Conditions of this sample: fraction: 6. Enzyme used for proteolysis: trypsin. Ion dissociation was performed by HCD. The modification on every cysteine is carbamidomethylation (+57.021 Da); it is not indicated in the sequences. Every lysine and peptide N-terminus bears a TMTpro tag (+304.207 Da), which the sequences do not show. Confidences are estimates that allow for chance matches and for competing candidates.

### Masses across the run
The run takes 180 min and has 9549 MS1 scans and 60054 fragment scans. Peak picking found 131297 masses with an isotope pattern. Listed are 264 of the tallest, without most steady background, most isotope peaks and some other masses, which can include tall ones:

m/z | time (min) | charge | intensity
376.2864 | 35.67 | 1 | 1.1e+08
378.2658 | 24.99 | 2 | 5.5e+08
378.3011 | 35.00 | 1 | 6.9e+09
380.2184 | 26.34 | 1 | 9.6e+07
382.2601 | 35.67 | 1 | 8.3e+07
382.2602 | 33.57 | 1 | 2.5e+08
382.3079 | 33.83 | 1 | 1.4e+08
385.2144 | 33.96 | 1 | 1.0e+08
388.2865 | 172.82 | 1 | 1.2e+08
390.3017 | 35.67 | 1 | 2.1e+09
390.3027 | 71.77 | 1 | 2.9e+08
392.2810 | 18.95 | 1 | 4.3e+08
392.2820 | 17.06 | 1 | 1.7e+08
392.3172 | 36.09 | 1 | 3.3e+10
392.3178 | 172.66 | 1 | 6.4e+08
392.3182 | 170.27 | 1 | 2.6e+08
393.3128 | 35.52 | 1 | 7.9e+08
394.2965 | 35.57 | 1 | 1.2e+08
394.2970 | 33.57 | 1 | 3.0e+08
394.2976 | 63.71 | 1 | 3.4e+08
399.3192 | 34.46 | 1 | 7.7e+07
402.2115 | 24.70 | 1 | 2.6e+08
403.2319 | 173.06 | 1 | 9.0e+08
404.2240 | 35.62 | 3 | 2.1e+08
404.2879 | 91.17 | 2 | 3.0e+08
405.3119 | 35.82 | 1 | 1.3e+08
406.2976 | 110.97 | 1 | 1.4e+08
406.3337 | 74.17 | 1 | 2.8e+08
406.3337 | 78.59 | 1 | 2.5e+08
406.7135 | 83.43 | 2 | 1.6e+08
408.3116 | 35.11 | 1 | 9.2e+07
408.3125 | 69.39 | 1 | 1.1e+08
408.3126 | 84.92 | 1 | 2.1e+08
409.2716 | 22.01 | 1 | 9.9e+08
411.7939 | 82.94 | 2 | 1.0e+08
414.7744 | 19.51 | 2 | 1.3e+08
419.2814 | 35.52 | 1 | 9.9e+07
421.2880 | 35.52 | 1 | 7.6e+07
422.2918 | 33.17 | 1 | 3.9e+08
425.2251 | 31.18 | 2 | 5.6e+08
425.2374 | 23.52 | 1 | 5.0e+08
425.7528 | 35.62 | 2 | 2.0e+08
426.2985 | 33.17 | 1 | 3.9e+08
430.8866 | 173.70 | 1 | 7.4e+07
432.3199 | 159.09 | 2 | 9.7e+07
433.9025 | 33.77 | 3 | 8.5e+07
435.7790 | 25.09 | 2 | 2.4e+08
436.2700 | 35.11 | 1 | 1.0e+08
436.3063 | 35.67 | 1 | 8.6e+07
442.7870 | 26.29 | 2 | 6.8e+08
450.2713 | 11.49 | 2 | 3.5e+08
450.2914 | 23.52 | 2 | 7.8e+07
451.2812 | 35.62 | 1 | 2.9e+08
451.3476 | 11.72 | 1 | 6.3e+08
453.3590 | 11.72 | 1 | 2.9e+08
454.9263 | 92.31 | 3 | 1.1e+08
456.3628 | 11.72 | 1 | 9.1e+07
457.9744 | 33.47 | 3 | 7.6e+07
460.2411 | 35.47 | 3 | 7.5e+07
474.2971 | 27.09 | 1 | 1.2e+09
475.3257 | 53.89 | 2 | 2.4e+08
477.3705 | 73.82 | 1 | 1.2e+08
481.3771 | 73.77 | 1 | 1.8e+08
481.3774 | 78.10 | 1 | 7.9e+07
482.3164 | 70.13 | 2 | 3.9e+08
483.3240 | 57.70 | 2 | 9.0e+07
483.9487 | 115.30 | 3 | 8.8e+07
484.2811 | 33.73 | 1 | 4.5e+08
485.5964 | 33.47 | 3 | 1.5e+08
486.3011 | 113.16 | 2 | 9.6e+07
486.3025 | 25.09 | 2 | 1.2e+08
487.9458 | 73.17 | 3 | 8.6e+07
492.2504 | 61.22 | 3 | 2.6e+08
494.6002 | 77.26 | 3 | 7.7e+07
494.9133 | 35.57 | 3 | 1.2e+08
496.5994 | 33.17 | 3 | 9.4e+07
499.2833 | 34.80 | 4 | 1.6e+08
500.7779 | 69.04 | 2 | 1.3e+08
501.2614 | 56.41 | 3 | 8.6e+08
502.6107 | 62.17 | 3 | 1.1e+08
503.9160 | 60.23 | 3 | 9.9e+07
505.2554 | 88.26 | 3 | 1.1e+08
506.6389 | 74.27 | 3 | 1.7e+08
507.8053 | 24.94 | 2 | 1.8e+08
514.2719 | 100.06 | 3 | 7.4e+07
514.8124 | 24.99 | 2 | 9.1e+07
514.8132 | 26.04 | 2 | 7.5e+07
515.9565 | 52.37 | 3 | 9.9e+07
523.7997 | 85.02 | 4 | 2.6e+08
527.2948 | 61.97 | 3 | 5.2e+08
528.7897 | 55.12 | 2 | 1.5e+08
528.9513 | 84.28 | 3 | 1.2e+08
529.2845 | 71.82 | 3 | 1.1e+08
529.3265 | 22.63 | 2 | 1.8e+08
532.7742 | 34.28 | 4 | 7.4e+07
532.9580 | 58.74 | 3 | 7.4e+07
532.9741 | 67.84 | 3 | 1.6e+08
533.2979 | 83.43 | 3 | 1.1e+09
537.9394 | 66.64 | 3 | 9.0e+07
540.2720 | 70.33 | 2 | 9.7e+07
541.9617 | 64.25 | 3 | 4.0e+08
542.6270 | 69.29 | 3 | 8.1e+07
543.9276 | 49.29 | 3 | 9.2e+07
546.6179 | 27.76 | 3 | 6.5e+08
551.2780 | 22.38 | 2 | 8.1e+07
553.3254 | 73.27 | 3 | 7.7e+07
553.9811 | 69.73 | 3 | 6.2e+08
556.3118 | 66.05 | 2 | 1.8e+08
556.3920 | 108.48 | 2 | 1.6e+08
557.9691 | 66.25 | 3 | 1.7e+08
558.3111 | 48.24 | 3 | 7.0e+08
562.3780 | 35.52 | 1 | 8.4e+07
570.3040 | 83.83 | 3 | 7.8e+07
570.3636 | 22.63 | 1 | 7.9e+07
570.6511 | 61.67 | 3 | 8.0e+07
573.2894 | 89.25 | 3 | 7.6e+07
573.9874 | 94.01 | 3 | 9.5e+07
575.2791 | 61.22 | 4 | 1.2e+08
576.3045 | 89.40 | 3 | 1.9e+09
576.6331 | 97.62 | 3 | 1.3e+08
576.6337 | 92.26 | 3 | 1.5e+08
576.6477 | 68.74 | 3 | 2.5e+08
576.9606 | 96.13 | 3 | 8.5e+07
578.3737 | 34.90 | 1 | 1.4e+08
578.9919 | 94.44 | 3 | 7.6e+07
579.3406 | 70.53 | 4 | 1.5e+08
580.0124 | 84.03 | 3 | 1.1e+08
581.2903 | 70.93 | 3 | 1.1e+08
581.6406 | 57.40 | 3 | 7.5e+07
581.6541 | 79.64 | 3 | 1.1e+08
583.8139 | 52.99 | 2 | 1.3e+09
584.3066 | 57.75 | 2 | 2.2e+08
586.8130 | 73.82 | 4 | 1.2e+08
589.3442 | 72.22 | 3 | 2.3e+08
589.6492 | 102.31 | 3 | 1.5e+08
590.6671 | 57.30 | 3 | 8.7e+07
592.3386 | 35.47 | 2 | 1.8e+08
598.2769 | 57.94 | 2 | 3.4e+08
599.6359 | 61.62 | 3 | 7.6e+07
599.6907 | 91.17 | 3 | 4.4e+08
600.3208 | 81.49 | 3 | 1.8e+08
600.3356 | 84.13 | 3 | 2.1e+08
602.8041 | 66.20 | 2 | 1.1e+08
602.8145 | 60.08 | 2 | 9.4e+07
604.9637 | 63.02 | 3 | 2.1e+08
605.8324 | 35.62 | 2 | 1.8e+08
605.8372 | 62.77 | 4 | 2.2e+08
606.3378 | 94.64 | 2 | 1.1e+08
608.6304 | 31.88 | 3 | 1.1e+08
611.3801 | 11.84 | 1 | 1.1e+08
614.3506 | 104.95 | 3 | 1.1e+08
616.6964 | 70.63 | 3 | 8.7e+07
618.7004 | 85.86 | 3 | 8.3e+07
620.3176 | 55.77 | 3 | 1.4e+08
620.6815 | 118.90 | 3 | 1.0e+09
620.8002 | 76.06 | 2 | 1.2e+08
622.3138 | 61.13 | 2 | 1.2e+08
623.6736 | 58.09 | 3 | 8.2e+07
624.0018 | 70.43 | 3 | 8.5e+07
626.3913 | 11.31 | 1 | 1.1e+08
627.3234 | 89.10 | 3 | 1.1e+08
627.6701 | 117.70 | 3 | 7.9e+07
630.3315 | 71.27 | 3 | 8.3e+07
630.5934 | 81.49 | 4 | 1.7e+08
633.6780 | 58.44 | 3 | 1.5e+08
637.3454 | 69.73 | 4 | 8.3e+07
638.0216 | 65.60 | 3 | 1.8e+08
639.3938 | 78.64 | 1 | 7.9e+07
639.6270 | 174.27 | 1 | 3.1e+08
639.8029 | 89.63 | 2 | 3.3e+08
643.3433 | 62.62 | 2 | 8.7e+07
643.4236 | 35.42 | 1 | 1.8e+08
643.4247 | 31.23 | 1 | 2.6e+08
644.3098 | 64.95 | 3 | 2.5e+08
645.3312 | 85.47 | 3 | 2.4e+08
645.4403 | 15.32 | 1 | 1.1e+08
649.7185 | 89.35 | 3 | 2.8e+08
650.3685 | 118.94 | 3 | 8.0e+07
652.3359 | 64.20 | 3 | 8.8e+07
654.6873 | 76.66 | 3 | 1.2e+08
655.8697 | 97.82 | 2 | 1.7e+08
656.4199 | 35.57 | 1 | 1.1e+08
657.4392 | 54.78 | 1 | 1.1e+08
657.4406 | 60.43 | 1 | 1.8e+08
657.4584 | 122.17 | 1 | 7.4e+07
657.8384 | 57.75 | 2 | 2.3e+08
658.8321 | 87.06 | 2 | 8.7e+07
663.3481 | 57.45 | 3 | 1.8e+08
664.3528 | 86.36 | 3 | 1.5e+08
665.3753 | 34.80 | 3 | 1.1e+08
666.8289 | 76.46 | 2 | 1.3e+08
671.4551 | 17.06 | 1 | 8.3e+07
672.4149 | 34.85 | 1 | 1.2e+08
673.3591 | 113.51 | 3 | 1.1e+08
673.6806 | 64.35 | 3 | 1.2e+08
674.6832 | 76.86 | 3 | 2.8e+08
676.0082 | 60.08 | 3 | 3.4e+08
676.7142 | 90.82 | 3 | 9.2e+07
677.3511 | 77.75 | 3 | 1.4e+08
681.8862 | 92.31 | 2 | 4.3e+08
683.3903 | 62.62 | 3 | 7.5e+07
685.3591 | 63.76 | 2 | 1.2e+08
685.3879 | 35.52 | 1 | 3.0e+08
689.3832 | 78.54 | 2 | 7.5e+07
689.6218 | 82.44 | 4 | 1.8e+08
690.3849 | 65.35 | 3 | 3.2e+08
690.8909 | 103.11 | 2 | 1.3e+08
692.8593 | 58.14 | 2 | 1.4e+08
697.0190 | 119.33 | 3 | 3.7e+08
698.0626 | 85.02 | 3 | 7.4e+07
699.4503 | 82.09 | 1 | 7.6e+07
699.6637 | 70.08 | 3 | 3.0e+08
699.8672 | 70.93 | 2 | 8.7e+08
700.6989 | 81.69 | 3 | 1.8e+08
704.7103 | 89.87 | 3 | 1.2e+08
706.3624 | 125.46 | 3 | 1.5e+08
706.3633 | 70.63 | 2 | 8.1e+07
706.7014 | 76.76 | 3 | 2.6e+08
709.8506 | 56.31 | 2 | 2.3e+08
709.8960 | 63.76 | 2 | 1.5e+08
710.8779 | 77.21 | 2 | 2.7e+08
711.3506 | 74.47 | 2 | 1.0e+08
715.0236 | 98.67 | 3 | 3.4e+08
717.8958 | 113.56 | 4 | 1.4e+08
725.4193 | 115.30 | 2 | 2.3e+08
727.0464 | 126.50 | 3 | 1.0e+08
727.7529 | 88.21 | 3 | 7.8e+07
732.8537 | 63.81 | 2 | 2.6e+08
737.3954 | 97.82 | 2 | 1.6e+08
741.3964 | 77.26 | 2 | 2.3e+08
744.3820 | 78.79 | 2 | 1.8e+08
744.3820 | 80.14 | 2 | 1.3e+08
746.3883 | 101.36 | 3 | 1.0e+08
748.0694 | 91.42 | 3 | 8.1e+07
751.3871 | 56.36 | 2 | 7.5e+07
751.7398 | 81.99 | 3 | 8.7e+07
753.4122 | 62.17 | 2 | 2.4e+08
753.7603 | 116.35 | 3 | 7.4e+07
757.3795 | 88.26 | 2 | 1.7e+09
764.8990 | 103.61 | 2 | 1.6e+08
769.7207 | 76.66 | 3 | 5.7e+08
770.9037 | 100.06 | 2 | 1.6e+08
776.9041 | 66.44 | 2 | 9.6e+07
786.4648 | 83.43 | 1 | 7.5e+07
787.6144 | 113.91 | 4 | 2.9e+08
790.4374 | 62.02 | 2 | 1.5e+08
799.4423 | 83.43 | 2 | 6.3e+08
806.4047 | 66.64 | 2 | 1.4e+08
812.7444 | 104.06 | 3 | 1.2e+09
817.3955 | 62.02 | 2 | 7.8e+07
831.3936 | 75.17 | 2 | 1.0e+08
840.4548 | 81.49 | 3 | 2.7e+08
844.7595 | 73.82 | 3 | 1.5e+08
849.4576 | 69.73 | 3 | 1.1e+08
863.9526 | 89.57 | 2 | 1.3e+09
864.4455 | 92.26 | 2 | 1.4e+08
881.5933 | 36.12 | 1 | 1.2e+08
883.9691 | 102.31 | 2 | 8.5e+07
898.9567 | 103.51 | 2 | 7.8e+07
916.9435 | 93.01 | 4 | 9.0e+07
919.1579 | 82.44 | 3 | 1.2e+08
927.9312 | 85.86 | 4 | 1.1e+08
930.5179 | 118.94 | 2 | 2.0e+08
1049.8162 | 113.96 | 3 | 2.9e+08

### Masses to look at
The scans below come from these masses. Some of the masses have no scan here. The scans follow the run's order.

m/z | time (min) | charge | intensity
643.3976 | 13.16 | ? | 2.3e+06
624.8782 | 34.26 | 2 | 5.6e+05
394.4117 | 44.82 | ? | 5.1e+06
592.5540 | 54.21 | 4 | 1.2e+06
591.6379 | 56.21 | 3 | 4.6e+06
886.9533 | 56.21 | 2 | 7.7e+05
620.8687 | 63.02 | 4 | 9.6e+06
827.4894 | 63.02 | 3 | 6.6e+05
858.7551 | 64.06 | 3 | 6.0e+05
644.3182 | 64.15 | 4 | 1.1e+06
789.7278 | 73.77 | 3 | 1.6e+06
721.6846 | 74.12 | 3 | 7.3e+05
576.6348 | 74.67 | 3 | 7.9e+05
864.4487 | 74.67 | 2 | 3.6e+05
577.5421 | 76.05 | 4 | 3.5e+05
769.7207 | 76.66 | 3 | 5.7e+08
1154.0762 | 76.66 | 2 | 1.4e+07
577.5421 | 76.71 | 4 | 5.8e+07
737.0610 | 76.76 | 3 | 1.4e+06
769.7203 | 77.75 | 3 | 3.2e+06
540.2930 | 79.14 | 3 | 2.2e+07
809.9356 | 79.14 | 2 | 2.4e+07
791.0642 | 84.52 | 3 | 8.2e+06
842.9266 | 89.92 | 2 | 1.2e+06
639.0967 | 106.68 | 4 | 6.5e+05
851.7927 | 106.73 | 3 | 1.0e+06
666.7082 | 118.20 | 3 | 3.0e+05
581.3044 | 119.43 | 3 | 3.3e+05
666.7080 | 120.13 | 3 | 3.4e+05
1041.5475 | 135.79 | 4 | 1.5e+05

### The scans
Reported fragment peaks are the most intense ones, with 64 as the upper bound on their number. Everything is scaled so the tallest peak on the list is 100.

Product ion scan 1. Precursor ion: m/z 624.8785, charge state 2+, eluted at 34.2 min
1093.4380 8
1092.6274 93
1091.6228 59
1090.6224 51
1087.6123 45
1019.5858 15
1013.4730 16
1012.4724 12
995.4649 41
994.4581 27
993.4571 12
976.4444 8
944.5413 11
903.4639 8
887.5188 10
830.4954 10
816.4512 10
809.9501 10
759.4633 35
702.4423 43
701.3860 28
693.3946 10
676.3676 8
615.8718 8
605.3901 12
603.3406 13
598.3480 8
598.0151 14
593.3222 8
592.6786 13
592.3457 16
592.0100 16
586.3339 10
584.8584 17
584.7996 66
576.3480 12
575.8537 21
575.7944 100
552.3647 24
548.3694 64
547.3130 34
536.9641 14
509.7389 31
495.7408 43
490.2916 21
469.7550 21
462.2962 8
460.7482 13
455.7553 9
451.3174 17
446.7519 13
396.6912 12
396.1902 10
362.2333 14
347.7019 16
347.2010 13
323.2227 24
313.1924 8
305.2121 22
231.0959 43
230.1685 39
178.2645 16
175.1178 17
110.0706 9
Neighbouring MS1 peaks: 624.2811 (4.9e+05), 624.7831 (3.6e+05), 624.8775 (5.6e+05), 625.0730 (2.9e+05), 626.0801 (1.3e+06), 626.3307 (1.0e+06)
Labelled peaks:
305.2121,tag ion
362.2333,b1
451.3174,y1
547.3130,b3
548.3694,y2
605.3901,y3
615.8718,p-18^2+
701.3860,b5
702.4423,y4
830.4954,y5
887.5188,y6
Sequence: GGQPGPK [almost certain, 99%]

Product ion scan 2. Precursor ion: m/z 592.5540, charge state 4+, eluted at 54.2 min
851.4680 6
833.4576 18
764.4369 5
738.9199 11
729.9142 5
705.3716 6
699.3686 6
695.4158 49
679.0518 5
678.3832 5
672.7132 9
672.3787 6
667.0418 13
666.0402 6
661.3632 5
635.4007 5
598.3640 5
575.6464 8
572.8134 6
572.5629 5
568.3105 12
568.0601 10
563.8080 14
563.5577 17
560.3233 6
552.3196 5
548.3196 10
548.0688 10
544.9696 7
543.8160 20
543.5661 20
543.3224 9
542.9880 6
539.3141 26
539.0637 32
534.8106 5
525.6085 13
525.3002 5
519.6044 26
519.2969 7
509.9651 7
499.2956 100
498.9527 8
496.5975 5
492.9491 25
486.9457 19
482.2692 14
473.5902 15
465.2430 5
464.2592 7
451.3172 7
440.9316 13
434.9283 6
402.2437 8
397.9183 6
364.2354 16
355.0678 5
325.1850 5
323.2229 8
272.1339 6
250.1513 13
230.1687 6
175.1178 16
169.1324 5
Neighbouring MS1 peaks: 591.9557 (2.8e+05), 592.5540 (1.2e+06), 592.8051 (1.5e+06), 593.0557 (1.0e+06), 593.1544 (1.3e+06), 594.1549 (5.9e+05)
Labelled peaks:
175.1178,y1
250.1513,y4^2+
272.1339,y2-17
325.1850,internal PLN
402.2437,y3
473.5902,b6^3+
482.2692,y4-17
499.2956,y4
568.0601,p-98^4+
568.3105,p-98^4+ isotope
598.3640,y5
678.3832,y6-17
695.4158,y6
764.4369,y7-98
851.4680,y8-98
Sequence: KRQS(ph)TESS(ph)PVPLNR [less likely, 35%] or KRQST(ph)ESS(ph)PVPLNR [less likely, 30%] or KRQSTES(ph)S(ph)PVPLNR [less likely, 10%]
Positional isomers that this scan does not fully resolve.

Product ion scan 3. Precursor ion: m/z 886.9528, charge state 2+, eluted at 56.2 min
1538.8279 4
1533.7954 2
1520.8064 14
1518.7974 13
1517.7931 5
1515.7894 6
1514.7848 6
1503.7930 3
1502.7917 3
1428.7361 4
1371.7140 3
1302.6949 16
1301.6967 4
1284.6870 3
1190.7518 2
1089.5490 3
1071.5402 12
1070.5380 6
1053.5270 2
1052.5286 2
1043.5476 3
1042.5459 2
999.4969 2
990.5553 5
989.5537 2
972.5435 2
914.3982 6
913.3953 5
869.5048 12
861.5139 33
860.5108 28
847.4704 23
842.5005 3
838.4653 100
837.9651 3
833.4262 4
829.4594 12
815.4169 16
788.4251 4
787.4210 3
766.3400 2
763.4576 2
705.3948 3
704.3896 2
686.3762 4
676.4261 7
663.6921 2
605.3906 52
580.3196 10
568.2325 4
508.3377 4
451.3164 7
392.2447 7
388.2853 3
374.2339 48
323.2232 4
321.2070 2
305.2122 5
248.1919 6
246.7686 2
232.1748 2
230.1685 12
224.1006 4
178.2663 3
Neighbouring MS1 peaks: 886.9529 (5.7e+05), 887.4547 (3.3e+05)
Labelled peaks:
305.2122,tag ion
451.3164,y1
508.3377,y2
605.3906,y3
676.4261,y4
686.3762,b4-98
763.4576,y5
766.3400,b4-18
815.4169,b5-98
837.9651,p-98^2+
842.5005,y6-18
860.5108,y6
913.3953,b5
914.3982,b5 isotope
989.5537,y7
999.4969,b7-98
1070.5380,b8-98
1301.6967,y10
Sequence: S(ph)PSQEPSAPGK [almost certain, 98%]

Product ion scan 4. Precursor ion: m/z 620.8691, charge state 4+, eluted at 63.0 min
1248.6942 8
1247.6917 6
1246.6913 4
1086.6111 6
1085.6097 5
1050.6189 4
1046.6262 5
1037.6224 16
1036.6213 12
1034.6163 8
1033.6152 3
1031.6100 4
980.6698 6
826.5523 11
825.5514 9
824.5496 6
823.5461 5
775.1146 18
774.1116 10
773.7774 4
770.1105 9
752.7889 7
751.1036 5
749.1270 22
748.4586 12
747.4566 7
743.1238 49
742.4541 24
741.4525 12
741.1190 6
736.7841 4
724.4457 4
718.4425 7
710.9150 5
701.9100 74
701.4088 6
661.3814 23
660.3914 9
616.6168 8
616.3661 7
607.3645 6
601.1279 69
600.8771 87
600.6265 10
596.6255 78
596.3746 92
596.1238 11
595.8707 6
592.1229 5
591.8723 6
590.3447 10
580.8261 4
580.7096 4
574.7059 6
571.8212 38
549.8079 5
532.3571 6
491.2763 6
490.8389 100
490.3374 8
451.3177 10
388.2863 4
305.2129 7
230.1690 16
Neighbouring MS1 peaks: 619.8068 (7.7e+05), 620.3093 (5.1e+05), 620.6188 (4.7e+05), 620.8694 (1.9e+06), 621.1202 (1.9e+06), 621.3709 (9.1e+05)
Labelled peaks:
305.2129,tag ion
451.3177,y1
490.8389,y3^2+
491.2763,b2
532.3571,y4-98^2+
590.3447,b3
595.8707,b6^2+
596.3746,p-98^4+
596.6255,p-98^4+ isotope
607.3645,y7^3+
616.3661,p-18^4+
616.6168,p-17^4+
660.3914,b7^2+
661.3814,b4
701.9100,b8-98^2+
980.6698,y3
Sequence: GEVAPKET(ph)PKK [almost certain, 99%]

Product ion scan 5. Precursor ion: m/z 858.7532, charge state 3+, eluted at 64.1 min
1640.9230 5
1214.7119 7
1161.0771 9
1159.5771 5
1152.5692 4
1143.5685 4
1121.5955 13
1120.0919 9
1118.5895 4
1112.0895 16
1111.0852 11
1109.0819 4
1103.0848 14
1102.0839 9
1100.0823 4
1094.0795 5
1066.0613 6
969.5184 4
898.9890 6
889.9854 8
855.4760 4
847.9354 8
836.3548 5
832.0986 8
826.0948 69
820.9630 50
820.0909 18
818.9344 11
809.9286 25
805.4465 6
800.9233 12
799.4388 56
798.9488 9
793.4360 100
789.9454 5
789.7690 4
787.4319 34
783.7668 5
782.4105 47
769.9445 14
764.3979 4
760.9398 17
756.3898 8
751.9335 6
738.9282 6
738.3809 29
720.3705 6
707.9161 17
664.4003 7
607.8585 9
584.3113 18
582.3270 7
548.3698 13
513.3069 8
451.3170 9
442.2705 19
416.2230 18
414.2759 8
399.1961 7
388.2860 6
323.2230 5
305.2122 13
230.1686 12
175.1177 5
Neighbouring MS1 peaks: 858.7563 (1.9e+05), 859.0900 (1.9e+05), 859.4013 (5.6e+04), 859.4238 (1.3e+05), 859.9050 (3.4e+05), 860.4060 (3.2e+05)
Labelled peaks:
175.1177,y1
305.2122,tag ion
399.1961,y4-17
414.2759,a1
416.2230,y4
442.2705,b1
513.3069,b2
582.3270,b3-98
584.3113,y6
607.8585,y9^2+
664.4003,y10^2+
707.9161,y11^2+
764.3979,y8-18
782.4105,y8
820.9630,y13^2+
826.0948,p-98^3+
836.3548,b5-98
847.9354,b10-98^2+
855.4760,y14-98^2+
898.9890,y15-98^2+
1214.7119,y9
1640.9230,y13
Sequence: HAS(ph)SS(ph)PESLKPTPAPGSR [highly likely, 90%]

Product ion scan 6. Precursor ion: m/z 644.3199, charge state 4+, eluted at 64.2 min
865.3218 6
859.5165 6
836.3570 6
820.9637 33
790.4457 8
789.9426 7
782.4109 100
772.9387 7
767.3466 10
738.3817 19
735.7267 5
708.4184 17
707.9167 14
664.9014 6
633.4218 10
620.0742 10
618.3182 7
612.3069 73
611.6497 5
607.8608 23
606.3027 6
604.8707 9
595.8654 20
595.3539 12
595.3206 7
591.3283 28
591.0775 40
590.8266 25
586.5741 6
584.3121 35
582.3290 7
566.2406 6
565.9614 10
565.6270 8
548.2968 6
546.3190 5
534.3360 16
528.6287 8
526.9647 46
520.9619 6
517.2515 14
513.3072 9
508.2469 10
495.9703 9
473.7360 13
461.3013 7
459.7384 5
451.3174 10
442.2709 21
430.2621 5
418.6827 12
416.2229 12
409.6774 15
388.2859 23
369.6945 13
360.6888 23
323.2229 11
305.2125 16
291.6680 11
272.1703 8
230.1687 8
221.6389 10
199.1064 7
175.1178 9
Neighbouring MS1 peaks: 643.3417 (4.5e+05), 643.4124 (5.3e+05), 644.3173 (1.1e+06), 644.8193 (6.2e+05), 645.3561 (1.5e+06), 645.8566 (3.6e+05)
Same neutral mass as scan 5, at another charge and at about the same time. Shared peaks include that scan's b2, y1, y4, y6, y8, y9^2+, y11^2+ and y13^2+.
Labelled peaks:
175.1178,y1
221.6389,b1^2+
291.6680,b3-98^2+
305.2125,tag ion
416.2229,y4
418.6827,b5-98^2+
442.2709,b1
513.3072,b2
582.3290,b3-98
584.3121,y6
607.8608,y9^2+
633.4218,internal SLK
707.9167,y11^2+
708.4184,y11^2+ isotope
782.4109,y8
820.9637,y13^2+
836.3570,b5-98
859.5165,internal PESLK
Sequence: HAS(ph)SS(ph)PESLKPTPAPGSR [more likely than not, 80%] or HAS(ph)S(ph)SPESLKPTPAPGSR [less likely, 10%] or HASS(ph)S(ph)PESLKPTPAPGSR [less likely, 5%]
Positional isomers that this scan does not fully resolve.

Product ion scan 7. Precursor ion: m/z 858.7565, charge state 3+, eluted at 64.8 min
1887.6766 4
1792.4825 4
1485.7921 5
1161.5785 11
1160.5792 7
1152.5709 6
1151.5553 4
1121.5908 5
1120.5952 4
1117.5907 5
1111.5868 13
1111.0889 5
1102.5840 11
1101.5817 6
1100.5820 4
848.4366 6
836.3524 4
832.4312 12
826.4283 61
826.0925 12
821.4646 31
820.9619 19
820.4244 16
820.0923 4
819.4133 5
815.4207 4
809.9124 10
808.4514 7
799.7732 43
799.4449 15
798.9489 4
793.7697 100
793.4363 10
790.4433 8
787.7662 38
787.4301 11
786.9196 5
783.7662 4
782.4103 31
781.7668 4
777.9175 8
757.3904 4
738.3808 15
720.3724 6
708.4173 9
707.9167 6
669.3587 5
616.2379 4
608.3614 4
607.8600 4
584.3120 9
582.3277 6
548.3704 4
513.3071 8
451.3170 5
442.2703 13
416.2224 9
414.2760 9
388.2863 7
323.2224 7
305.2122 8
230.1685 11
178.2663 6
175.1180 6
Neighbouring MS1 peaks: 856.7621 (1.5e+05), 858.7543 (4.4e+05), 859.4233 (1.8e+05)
Same precursor as scan 5. Shared peaks include scan 5's b2, y1, y4, y6, y8, y9^2+, y11^2+ and y13^2+.
Labelled peaks:
175.1180,y1
305.2122,tag ion
414.2760,a1
416.2224,y4
442.2703,b1
513.3071,b2
582.3277,b3-98
584.3120,y6
607.8600,y9^2+
608.3614,y9^2+ isotope
669.3587,b4-98
707.9167,y11^2+
708.4173,y11^2+ isotope
782.4103,y8
820.9619,y13^2+
821.4646,y13^2+ isotope
826.0925,p-98^3+
836.3524,b5-98
Sequence: HAS(ph)SS(ph)PESLKPTPAPGSR [about even, 60%] or HASS(ph)S(ph)PESLKPTPAPGSR [about even, 40%]
Positional isomers that this scan does not fully resolve.

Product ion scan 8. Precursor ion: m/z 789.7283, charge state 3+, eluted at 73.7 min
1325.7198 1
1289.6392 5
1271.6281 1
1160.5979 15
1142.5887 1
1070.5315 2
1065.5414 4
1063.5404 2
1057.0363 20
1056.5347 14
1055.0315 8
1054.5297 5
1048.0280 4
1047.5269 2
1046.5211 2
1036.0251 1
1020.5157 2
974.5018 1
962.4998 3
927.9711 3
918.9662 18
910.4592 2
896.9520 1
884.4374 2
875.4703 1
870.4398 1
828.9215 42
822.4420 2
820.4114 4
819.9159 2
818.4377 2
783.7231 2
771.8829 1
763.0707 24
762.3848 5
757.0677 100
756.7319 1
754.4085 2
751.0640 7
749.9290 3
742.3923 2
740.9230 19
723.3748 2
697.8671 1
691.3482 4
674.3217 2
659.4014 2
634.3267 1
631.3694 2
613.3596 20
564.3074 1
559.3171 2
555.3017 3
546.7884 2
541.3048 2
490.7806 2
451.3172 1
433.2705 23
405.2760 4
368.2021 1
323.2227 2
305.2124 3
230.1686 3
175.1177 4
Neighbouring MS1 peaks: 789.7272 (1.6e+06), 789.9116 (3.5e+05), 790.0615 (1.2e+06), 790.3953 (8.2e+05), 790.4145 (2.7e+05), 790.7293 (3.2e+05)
Labelled peaks:
175.1177,y1
305.2124,tag ion
368.2021,internal PNR
405.2760,a1
433.2705,b1
490.7806,b6-98^2+
555.3017,b7-98^2+
613.3596,b3-98
634.3267,y5
674.3217,y6-17
691.3482,y6
697.8671,b10-98^2+
723.3748,y13^2+
754.4085,b11-98^2+
757.0677,p-98^3+
762.3848,y7
771.8829,y14-17^2+
783.7231,p-18^3+
818.4377,b13-98^2+
819.9159,y15-18^2+
820.4114,y15-17^2+
828.9215,y15^2+
870.4398,y16-98^2+
875.4703,y8
918.9662,y17-98^2+
962.4998,y9
974.5018,b16-98^2+
1046.5211,y10-17
1047.5269,y10-17 isotope
1063.5404,y10
1142.5887,y11-18
1160.5979,y11
1271.6281,y12-18
1289.6392,y12
Sequence: QPT(ph)PNREPTSLAGPSQFR [highly likely, 95%]

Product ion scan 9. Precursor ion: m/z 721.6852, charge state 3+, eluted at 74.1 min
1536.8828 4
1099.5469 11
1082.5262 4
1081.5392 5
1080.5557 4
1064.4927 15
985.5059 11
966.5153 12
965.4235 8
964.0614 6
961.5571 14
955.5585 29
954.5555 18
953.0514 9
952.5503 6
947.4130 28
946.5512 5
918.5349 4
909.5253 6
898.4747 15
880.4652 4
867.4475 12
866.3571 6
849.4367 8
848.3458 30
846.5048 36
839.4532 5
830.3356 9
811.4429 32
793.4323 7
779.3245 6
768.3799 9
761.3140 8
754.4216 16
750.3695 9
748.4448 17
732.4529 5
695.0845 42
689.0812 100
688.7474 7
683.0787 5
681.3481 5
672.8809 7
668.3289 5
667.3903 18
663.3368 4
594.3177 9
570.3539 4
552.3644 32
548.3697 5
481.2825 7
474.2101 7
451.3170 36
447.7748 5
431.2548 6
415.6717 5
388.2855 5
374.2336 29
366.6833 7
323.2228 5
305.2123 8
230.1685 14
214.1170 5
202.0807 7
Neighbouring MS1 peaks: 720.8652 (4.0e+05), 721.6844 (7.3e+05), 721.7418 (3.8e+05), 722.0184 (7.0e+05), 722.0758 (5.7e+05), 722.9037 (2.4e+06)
Labelled peaks:
202.0807,internal NS
214.1170,internal VN
305.2123,tag ion
431.2548,b2-98
451.3170,y1
552.3644,y2
594.3177,b3-98
667.3903,y3
681.3481,b4-98
754.4216,y4
761.3140,b4-18
768.3799,b5-98
779.3245,b4
793.4323,y5-18
811.4429,y5
848.3458,b5-18
866.3571,b5
867.4475,b6-98
880.4652,y6-18
898.4747,y6
947.4130,b6-18
965.4235,b6
966.5153,b7-98
985.5059,y7
1064.4927,b7
1080.5557,b8-98
1081.5392,y8-18
1082.5262,y8-17
1099.5469,y8
Sequence: GS(ph)YSSVVNSSGSDTK [almost certain, 98%]

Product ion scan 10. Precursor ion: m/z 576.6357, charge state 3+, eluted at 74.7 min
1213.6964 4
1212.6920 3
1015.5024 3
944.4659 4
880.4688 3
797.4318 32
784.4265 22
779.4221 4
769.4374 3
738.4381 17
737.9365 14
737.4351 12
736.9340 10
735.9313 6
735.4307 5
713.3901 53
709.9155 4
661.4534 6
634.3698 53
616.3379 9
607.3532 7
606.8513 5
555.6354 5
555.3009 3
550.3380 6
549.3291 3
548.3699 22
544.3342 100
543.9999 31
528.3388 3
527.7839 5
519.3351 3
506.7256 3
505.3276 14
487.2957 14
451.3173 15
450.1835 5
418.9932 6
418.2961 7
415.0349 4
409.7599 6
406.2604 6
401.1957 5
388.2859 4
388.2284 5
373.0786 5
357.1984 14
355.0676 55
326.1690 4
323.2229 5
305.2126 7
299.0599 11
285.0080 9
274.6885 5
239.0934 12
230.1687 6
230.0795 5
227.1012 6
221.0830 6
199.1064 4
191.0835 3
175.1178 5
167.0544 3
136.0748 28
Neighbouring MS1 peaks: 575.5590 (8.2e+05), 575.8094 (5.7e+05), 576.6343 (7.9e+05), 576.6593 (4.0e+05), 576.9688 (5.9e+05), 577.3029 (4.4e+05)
Labelled peaks:
136.0748,Imm-Y
175.1178,y1
305.2126,tag ion
326.1690,internal PEV
357.1984,y6^2+
388.2284,y3
406.2604,b1
487.2957,y4
505.3276,b2
555.3009,p-64^3+
555.6354,p-64^3+ isotope
616.3379,y5
634.3698,b3
713.3901,y6
769.4374,a4
779.4221,b4-18
784.4265,y7
797.4318,b4
880.4688,b5-64
944.4659,b5
1015.5024,b6
Sequence: TVEYM(ox)APEVVNR [almost certain, 99%]

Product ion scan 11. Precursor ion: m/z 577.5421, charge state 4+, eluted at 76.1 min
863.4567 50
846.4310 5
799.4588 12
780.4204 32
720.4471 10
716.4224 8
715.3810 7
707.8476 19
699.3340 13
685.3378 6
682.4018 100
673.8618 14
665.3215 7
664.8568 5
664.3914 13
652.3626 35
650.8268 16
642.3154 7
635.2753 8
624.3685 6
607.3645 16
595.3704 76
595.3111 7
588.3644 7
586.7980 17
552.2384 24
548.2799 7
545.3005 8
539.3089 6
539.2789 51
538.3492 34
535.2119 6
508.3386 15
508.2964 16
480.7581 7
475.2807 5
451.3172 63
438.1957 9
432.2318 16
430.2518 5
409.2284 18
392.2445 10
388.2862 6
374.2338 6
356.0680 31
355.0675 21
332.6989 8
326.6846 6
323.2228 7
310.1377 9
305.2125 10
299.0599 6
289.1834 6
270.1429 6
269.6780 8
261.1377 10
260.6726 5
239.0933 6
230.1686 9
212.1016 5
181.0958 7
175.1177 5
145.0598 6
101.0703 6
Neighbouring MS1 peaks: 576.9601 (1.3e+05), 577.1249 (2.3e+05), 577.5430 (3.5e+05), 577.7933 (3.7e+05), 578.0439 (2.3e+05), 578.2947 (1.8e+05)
Labelled peaks:
101.0703,Imm-Q
145.0598,internal SG
260.6726,y2-18^2+
269.6780,y2^2+
289.1834,y3-18^2+
305.2125,tag ion
310.1377,internal PPD
332.6989,y4-18^2+
392.2445,b1
438.1957,internal PPDQ
451.3172,y1
475.2807,b2-64
538.3492,y2
539.2789,b2
552.2384,internal PPDQN
588.3644,b3-64
595.3704,y3
624.3685,a3
652.3626,b3
664.3914,y4-18
664.8568,y10-18^2+
665.3215,internal PPDQNL
673.8618,y10^2+
682.4018,y4
715.3810,y11-98^2+
716.4224,b4-64
780.4204,b4
863.4567,b5-98
Sequence: SM(ox)LQT(ph)PPDQNLSGSK [almost certain, 99%]

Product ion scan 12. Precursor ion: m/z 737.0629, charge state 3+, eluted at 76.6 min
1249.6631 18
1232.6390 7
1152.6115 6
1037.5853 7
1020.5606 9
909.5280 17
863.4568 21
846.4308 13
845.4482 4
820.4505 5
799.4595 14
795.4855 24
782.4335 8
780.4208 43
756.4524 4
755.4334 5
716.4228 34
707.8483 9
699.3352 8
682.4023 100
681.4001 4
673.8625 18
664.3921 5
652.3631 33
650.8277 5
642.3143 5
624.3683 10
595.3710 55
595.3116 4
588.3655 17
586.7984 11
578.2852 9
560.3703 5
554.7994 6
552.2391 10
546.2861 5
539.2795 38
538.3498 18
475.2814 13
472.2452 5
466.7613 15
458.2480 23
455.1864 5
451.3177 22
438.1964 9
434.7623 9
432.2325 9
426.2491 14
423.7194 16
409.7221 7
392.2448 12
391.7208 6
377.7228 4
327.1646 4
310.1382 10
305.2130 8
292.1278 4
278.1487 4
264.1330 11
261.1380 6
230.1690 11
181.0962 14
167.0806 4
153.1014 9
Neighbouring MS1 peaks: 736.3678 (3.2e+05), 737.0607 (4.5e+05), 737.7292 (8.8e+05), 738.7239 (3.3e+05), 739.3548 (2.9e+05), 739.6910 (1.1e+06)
Relative to scan 11, this peptide measures about 97.97 Da lighter. Recurring here: scan 11's b2, b3, b4, y1, y2, y3, y4 and y10^2+.
Labelled peaks:
153.1014,internal T(-h2o)P-28
181.0962,internal T(-h2o)P
278.1487,internal T(-h2o)PP
305.2130,tag ion
310.1382,internal PPD
392.2448,b1
438.1964,internal PPDQ
451.3177,y1
455.1864,internal PDQN
475.2814,b2-64
538.3498,y2
539.2795,b2
552.2391,internal PPDQN
588.3655,b3-64
595.3710,y3
624.3683,a3
652.3631,b3
664.3921,y4-18
673.8625,y10^2+
682.4023,y4
716.4228,b4-64
780.4208,b4
795.4855,y5
799.4595,b5-64
845.4482,b5-18
846.4308,b5-17
863.4568,b5
909.5280,y6
1020.5606,y7-17
1037.5853,y7
1152.6115,y8
1232.6390,y9-17
1249.6631,y9
Sequence: SM(ox)LQT(-h2o)PPDQNLSGSK [highly likely, 90%]

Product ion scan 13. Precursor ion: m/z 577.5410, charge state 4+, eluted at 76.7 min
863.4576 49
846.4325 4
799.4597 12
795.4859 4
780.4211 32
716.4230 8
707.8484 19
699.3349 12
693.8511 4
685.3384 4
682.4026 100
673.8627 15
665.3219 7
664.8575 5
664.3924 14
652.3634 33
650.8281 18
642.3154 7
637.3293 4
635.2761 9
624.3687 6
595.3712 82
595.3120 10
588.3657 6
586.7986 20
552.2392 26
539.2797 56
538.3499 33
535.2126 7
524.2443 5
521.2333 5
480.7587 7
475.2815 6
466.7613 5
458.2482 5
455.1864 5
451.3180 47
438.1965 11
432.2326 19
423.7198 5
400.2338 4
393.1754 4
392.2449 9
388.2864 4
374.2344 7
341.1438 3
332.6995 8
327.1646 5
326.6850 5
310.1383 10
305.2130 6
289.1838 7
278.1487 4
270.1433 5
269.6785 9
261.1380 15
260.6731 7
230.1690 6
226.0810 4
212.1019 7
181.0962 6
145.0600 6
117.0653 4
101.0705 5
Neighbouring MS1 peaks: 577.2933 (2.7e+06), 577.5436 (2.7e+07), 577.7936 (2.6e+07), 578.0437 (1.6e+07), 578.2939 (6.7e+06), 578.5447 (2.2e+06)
Same precursor as scan 11. The peaks in common include that scan's b3, b4, y1, y2, y2^2+, y3, y4 and y10^2+.
Labelled peaks:
101.0705,Imm-Q
117.0653,internal SG-28
145.0600,internal SG
260.6731,y2-18^2+
269.6785,y2^2+
289.1838,y3-18^2+
305.2130,tag ion
310.1383,internal PPD
332.6995,y4-18^2+
341.1438,internal PDQ
392.2449,b1
438.1965,internal PPDQ
451.3180,y1
455.1864,internal PDQN
475.2815,b2-64
538.3499,y2
539.2797,b2
552.2392,internal PPDQN
588.3657,b3-64
595.3712,y3
624.3687,a3
652.3634,b3
664.3924,y4-18
664.8575,y10-18^2+
665.3219,internal PPDQNL
673.8627,y10^2+
682.4026,y4
716.4230,b4-64
780.4211,b4
795.4859,y5
863.4576,b5-98
Sequence: SM(ox)LQT(ph)PPDQNLSGSK [almost certain, 99%]

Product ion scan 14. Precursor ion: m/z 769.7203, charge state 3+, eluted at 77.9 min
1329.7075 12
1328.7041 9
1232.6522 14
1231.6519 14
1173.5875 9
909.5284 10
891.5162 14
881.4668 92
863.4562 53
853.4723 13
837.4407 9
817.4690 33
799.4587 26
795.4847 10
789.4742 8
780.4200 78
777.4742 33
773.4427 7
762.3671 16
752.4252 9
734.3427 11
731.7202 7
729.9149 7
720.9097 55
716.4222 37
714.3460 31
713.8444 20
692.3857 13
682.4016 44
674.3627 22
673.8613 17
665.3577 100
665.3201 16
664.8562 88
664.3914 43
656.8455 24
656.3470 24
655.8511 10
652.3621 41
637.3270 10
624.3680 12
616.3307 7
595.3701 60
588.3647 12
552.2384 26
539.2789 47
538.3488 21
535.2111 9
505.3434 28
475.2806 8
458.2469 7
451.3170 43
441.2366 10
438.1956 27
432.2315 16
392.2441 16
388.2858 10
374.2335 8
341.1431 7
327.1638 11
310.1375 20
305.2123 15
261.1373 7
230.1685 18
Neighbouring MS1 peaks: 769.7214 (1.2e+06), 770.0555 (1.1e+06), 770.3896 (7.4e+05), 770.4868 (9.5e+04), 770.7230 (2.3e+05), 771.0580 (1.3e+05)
Labelled peaks: no ion series assigned
Sequence: not identified

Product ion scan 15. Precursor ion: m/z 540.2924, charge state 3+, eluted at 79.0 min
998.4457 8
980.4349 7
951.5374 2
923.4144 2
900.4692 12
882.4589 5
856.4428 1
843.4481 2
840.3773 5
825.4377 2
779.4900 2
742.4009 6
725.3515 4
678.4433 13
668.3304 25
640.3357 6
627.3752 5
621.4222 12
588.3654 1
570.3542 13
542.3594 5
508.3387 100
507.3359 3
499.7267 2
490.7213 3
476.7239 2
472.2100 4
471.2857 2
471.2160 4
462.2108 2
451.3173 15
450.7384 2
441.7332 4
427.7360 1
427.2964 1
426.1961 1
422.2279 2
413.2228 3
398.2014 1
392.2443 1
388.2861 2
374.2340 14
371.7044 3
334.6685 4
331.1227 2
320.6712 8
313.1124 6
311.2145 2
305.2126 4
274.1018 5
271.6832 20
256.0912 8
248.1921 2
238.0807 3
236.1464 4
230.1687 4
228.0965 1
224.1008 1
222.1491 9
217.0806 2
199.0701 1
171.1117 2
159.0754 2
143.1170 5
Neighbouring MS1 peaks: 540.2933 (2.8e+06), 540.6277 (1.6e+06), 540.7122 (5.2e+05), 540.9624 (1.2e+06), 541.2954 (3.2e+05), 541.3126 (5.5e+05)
Labelled peaks:
143.1170,internal GL-28
159.0754,internal TG
171.1117,internal GL
199.0701,internal DT-18
217.0806,internal DT
256.0912,internal GDT-18
274.1018,internal GDT
305.2126,tag ion
311.2145,y3^2+
331.1227,internal GDTG
451.3173,y1
471.2857,b2-98
472.2100,b1
508.3387,y2
570.3542,b3-98
621.4222,y3
627.3752,b4-98
640.3357,a3
668.3304,b3
678.4433,y4
725.3515,b4
742.4009,b5-98
779.4900,y5
840.3773,b5
843.4481,b6-98
900.4692,b7-98
923.4144,b6-18
951.5374,y7
980.4349,b7-18
998.4457,b7
Sequence: S(ph)PVGDTGLGK [almost certain, 99%]

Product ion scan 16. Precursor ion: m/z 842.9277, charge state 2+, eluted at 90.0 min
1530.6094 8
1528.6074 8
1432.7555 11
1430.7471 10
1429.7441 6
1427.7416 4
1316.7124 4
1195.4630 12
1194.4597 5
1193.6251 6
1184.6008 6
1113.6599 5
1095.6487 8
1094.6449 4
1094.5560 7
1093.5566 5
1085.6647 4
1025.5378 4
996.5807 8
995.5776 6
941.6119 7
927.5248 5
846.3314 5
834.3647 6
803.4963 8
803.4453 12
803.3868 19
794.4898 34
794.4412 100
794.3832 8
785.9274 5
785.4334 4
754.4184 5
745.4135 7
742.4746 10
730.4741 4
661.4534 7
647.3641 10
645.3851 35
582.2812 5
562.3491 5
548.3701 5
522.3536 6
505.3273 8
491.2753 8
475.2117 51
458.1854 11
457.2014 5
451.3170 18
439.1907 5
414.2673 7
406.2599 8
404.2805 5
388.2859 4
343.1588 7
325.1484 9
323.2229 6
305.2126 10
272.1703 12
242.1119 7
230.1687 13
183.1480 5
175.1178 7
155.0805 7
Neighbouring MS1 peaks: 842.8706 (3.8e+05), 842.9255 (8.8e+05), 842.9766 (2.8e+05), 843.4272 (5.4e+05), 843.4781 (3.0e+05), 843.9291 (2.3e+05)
Labelled peaks:
242.1119,internal PGS
305.2126,tag ion
343.1588,internal PGST
406.2599,b1
457.2014,y5-18
458.1854,y5-17
475.2117,y5
505.3273,b2
562.3491,b3
645.3851,b4-98
1025.5378,y11-98
1093.5566,b8-18
Sequence: TVGT(ph)PIASVPGSTN [about even, 50%] or TVGTPIAS(ph)VPGSTN [less likely, 10%]
Positional isomers that this scan does not fully resolve.

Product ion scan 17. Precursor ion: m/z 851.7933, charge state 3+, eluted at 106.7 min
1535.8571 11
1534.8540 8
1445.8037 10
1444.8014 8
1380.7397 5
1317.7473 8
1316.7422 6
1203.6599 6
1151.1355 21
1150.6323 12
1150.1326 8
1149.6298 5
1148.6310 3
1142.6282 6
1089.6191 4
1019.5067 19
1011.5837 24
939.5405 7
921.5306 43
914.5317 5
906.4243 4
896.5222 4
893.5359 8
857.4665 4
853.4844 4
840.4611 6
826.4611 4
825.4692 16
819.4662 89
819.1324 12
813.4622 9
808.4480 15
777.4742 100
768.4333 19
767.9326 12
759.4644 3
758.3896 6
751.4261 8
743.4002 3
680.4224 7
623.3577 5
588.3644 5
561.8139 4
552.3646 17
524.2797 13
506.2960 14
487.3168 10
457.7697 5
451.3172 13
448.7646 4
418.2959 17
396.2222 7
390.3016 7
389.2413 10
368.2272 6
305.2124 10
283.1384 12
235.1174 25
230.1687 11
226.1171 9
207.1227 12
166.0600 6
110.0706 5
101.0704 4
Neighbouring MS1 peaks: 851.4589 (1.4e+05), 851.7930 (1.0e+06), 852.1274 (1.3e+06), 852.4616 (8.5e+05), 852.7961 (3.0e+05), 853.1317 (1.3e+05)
Labelled peaks:
101.0704,Imm-Q
110.0706,Imm-H
207.1227,internal PH-28
226.1171,internal QP
235.1174,internal PH
283.1384,internal PAGG
305.2124,tag ion
389.2413,y4^2+
390.3016,a1
396.2222,internal GIQP
418.2959,b1
448.7646,y5-18^2+
451.3172,y1
457.7697,y5^2+
487.3168,b2-98
506.2960,y6^2+
524.2797,internal PAGGIQ
552.3646,y2
561.8139,y7-17^2+
588.3644,b3-98
680.4224,y3
751.4261,b4-98
759.4644,y4-18
767.9326,y12^2+
768.4333,y12^2+ isotope
777.4742,y4
808.4480,b5-98
819.1324,p-98^3+
896.5222,y5-18
906.4243,b5
914.5317,y5
921.5306,b6-98
1011.5837,y6
1019.5067,b6
1089.6191,b8-98
1203.6599,b10-98
1316.7422,b11-98
1317.7473,b11-98 isotope
1444.8014,b12-98
1445.8037,b12-98 isotope
1534.8540,y12
1535.8571,y12 isotope
Sequence: IS(ph)TYGLPAGGIQPHPQTK [more likely than not, 80%] or IST(ph)YGLPAGGIQPHPQTK [less likely, 20%]
Positional isomers that this scan does not fully resolve.

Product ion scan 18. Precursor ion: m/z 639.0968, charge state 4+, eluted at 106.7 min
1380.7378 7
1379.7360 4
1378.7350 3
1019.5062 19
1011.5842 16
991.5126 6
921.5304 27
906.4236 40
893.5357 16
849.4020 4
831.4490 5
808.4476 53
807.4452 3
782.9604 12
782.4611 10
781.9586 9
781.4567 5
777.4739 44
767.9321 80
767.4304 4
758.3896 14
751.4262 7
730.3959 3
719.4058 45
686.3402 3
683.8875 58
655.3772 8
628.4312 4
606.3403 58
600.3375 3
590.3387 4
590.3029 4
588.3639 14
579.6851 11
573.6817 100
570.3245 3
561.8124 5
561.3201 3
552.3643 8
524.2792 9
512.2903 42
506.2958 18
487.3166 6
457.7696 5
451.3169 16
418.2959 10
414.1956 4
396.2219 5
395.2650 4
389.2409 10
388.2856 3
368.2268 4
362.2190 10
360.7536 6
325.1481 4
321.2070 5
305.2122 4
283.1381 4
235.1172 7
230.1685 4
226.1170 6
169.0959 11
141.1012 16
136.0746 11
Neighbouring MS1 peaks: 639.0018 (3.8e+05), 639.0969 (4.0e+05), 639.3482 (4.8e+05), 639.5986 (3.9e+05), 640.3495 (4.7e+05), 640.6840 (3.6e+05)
Labelled peaks:
136.0746,Imm-Y
141.1012,internal PA-28
169.0959,internal PA
226.1170,internal QP
235.1172,internal PH
283.1381,internal PAGG
305.2122,tag ion
389.2409,y4^2+
396.2219,internal GIQP
418.2959,b1
451.3169,y1
457.7696,y5^2+
487.3166,b2-98
506.2958,y6^2+
512.2903,y12^3+
524.2792,internal PAGGIQ
552.3643,y2
561.3201,y7-18^2+
561.8124,y7-17^2+
570.3245,y7^2+
588.3639,b3-98
655.3772,y9^2+
683.8875,y10^2+
686.3402,b3
719.4058,y11^2+
751.4262,b4-98
767.9321,y12^2+
777.4739,y4
808.4476,b5-98
849.4020,b4
906.4236,b5
921.5304,b6-98
991.5126,a6
1011.5842,y6
1019.5062,b6
Sequence: IS(ph)TYGLPAGGIQPHPQTK [highly likely, 85%] or IST(ph)YGLPAGGIQPHPQTK [less likely, 10%]
Positional isomers that this scan does not fully resolve.

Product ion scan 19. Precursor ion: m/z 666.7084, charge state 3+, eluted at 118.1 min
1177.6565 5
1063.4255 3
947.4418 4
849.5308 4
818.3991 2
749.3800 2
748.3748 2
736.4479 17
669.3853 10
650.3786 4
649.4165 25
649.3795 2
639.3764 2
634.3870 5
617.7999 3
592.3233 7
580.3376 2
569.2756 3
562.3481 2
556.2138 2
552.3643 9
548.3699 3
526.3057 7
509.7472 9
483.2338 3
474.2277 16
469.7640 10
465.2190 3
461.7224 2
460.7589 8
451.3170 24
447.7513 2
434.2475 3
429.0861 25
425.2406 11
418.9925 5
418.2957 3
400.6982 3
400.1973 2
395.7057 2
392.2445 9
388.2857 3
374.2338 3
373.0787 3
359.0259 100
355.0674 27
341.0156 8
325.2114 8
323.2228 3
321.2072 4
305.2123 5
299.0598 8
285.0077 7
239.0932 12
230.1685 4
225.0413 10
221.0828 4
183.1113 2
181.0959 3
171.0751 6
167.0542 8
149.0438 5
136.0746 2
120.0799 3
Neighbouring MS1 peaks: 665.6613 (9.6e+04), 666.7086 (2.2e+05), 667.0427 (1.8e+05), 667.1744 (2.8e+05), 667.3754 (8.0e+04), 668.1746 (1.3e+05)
Labelled peaks:
305.2123,tag ion
325.2114,y3^2+
392.2445,b1
451.3170,y1
552.3643,y2
649.4165,y3
669.3853,b4-98
736.4479,y4
849.5308,y5
947.4418,b6-18
Sequence: SPPT(ph)PTALLSPTK [highly likely, 90%]

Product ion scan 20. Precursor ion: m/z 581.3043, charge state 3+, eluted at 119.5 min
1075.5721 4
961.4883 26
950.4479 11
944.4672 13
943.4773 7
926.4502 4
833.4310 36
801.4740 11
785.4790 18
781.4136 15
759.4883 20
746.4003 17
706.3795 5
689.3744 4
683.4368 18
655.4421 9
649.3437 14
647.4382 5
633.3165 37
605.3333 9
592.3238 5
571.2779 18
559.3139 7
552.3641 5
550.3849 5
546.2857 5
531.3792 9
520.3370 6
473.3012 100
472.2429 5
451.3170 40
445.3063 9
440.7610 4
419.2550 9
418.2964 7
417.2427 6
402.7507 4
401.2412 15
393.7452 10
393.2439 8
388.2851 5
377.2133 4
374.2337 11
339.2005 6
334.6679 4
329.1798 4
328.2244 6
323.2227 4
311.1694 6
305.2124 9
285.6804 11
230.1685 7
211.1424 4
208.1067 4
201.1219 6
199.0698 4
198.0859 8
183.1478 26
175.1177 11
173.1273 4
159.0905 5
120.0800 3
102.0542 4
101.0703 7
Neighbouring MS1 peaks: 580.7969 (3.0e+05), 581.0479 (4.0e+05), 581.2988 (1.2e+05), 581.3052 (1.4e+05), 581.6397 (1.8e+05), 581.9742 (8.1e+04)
Labelled peaks:
101.0703,Imm-Q
102.0542,Imm-E
173.1273,internal SL-28
175.1177,y1
183.1478,internal PI-28
201.1219,internal SL
211.1424,internal PI
305.2124,tag ion
311.1694,internal IQS-18
329.1798,internal IQS
339.2005,internal PIQ
417.2427,y3
472.2429,y8-18^2+
473.3012,b2-98
546.2857,y4
571.2779,b2
633.3165,y5
683.4368,b4-98
746.4003,y6
781.4136,b4
833.4310,y7
943.4773,y8-18
944.4672,y8-17
961.4883,y8
Sequence: S(ph)VPIQSLSELER [almost certain, 98%]

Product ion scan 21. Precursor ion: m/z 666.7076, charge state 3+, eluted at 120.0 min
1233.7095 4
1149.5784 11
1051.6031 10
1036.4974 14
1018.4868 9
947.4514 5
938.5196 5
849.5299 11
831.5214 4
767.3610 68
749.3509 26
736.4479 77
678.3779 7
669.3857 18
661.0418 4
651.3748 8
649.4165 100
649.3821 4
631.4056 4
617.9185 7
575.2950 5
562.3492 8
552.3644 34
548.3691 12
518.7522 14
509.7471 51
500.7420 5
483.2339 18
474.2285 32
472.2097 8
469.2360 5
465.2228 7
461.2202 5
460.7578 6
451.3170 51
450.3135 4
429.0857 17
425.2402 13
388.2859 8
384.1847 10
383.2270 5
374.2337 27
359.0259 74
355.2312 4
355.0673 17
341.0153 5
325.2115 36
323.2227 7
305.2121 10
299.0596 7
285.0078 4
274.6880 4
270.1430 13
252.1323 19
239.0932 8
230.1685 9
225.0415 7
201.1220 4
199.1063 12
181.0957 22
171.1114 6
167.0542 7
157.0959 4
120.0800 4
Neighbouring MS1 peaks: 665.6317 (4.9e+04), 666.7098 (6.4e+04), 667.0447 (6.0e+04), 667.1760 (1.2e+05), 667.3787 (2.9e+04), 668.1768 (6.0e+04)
Same precursor as scan 19, but 2 min later. A modification may sit on another residue here, which would move the fragments between the two sites. Shared peaks include scan 19's y1, y2, y3, y3^2+, y4 and y5.
Labelled peaks:
171.1114,internal PT-28
181.0957,internal PT-18
199.1063,internal PT
201.1220,internal LS
252.1323,internal PTA-18
270.1430,internal PTA
305.2121,tag ion
325.2115,y3^2+
383.2270,internal PTAL
451.3170,y1
472.2097,b1
552.3644,y2
631.4056,y3-18
649.4165,y3
669.3857,b4-98
736.4479,y4
749.3509,b4-18
767.3610,b4
831.5214,y5-18
849.5299,y5
938.5196,b7-98
947.4514,b6-18
1018.4868,b7-18
1036.4974,b7
1051.6031,b8-98
1149.5784,b8
Sequence: S(ph)PPTPTALLSPTK [almost certain, 99%]

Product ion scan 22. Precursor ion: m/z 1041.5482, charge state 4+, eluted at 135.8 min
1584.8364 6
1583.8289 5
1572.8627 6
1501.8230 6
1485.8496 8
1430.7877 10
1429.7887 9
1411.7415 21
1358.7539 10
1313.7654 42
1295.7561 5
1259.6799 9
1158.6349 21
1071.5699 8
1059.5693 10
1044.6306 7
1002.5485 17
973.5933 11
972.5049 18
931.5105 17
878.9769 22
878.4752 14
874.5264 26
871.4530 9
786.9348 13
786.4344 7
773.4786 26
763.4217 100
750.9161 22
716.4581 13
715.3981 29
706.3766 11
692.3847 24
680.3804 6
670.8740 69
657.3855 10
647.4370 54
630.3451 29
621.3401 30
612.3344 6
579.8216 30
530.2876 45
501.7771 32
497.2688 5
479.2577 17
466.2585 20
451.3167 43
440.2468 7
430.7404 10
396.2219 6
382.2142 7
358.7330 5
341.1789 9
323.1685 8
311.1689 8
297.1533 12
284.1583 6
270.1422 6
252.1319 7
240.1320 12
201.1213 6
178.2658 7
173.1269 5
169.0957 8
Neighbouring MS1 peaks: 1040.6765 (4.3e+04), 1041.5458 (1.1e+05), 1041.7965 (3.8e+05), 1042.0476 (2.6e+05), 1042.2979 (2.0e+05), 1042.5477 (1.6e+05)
Labelled peaks:
169.0957,internal AP
173.1269,internal VT-28
201.1213,internal VT
240.1320,internal APA
252.1319,internal TAP-18
270.1422,internal TAP
297.1533,internal QAP
311.1689,internal APAA
341.1789,internal TAPA
358.7330,y4-98^2+
396.2219,internal PAAGV
440.2468,internal PATAV
451.3167,y1
497.2688,internal PAAGVT
647.4370,y3
657.3855,y11-98^2+
692.3847,b4
706.3766,y11^2+
716.4581,y4-98
763.4217,b5
773.4786,y5-98
871.4530,y5
874.5264,y6-98
931.5105,b7
972.5049,y6
973.5933,y7-98
1002.5485,b8
1044.6306,y8-98
1059.5693,b9
1071.5699,y7
1158.6349,b10
1259.6799,b11
1313.7654,y11-98
1358.7539,b12
1411.7415,y11
1429.7887,b13
1430.7877,b13 isotope
1485.8496,y13-98
1583.8289,y13
1584.8364,y13 isotope
Sequence: SATQAPAAGVTVAAATTSTMSTVTVTAPATAVTGS(ph)PVK [highly likely, 90%]

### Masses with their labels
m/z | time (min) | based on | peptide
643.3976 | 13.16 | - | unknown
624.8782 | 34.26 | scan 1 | GGQPGPK
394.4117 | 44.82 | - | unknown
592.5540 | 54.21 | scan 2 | KRQS(ph)TESS(ph)PVPLNR (only a guess)
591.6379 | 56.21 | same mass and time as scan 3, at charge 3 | S(ph)PSQEPSAPGK
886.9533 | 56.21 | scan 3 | S(ph)PSQEPSAPGK
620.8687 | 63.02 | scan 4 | GEVAPKET(ph)PKK
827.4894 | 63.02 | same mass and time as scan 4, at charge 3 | GEVAPKET(ph)PKK
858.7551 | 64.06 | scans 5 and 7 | HAS(ph)SS(ph)PESLKPTPAPGSR
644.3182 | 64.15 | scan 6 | HAS(ph)SS(ph)PESLKPTPAPGSR (site uncertain)
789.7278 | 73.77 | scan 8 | QPT(ph)PNREPTSLAGPSQFR
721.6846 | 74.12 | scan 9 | GS(ph)YSSVVNSSGSDTK
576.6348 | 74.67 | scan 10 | TVEYM(ox)APEVVNR
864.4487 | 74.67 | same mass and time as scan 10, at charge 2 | TVEYM(ox)APEVVNR
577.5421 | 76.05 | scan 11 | SM(ox)LQT(ph)PPDQNLSGSK
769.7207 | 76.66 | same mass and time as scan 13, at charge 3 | SM(ox)LQT(ph)PPDQNLSGSK
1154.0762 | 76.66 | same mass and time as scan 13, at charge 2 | SM(ox)LQT(ph)PPDQNLSGSK
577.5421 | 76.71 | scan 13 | SM(ox)LQT(ph)PPDQNLSGSK
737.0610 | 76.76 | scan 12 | SM(ox)LQT(-h2o)PPDQNLSGSK
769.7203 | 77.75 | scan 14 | unknown
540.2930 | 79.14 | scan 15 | S(ph)PVGDTGLGK
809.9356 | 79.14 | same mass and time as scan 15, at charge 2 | S(ph)PVGDTGLGK
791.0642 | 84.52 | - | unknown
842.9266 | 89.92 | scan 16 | TVGT(ph)PIASVPGSTN (uncertain)
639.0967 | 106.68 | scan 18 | IS(ph)TYGLPAGGIQPHPQTK (site uncertain)
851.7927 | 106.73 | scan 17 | IS(ph)TYGLPAGGIQPHPQTK (site uncertain)
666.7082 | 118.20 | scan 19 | SPPT(ph)PTALLSPTK
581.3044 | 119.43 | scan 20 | S(ph)VPIQSLSELER
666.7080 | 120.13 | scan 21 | S(ph)PPTPTALLSPTK
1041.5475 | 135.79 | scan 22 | SATQAPAAGVTVAAATTSTMSTVTVTAPATAVTGS(ph)PVK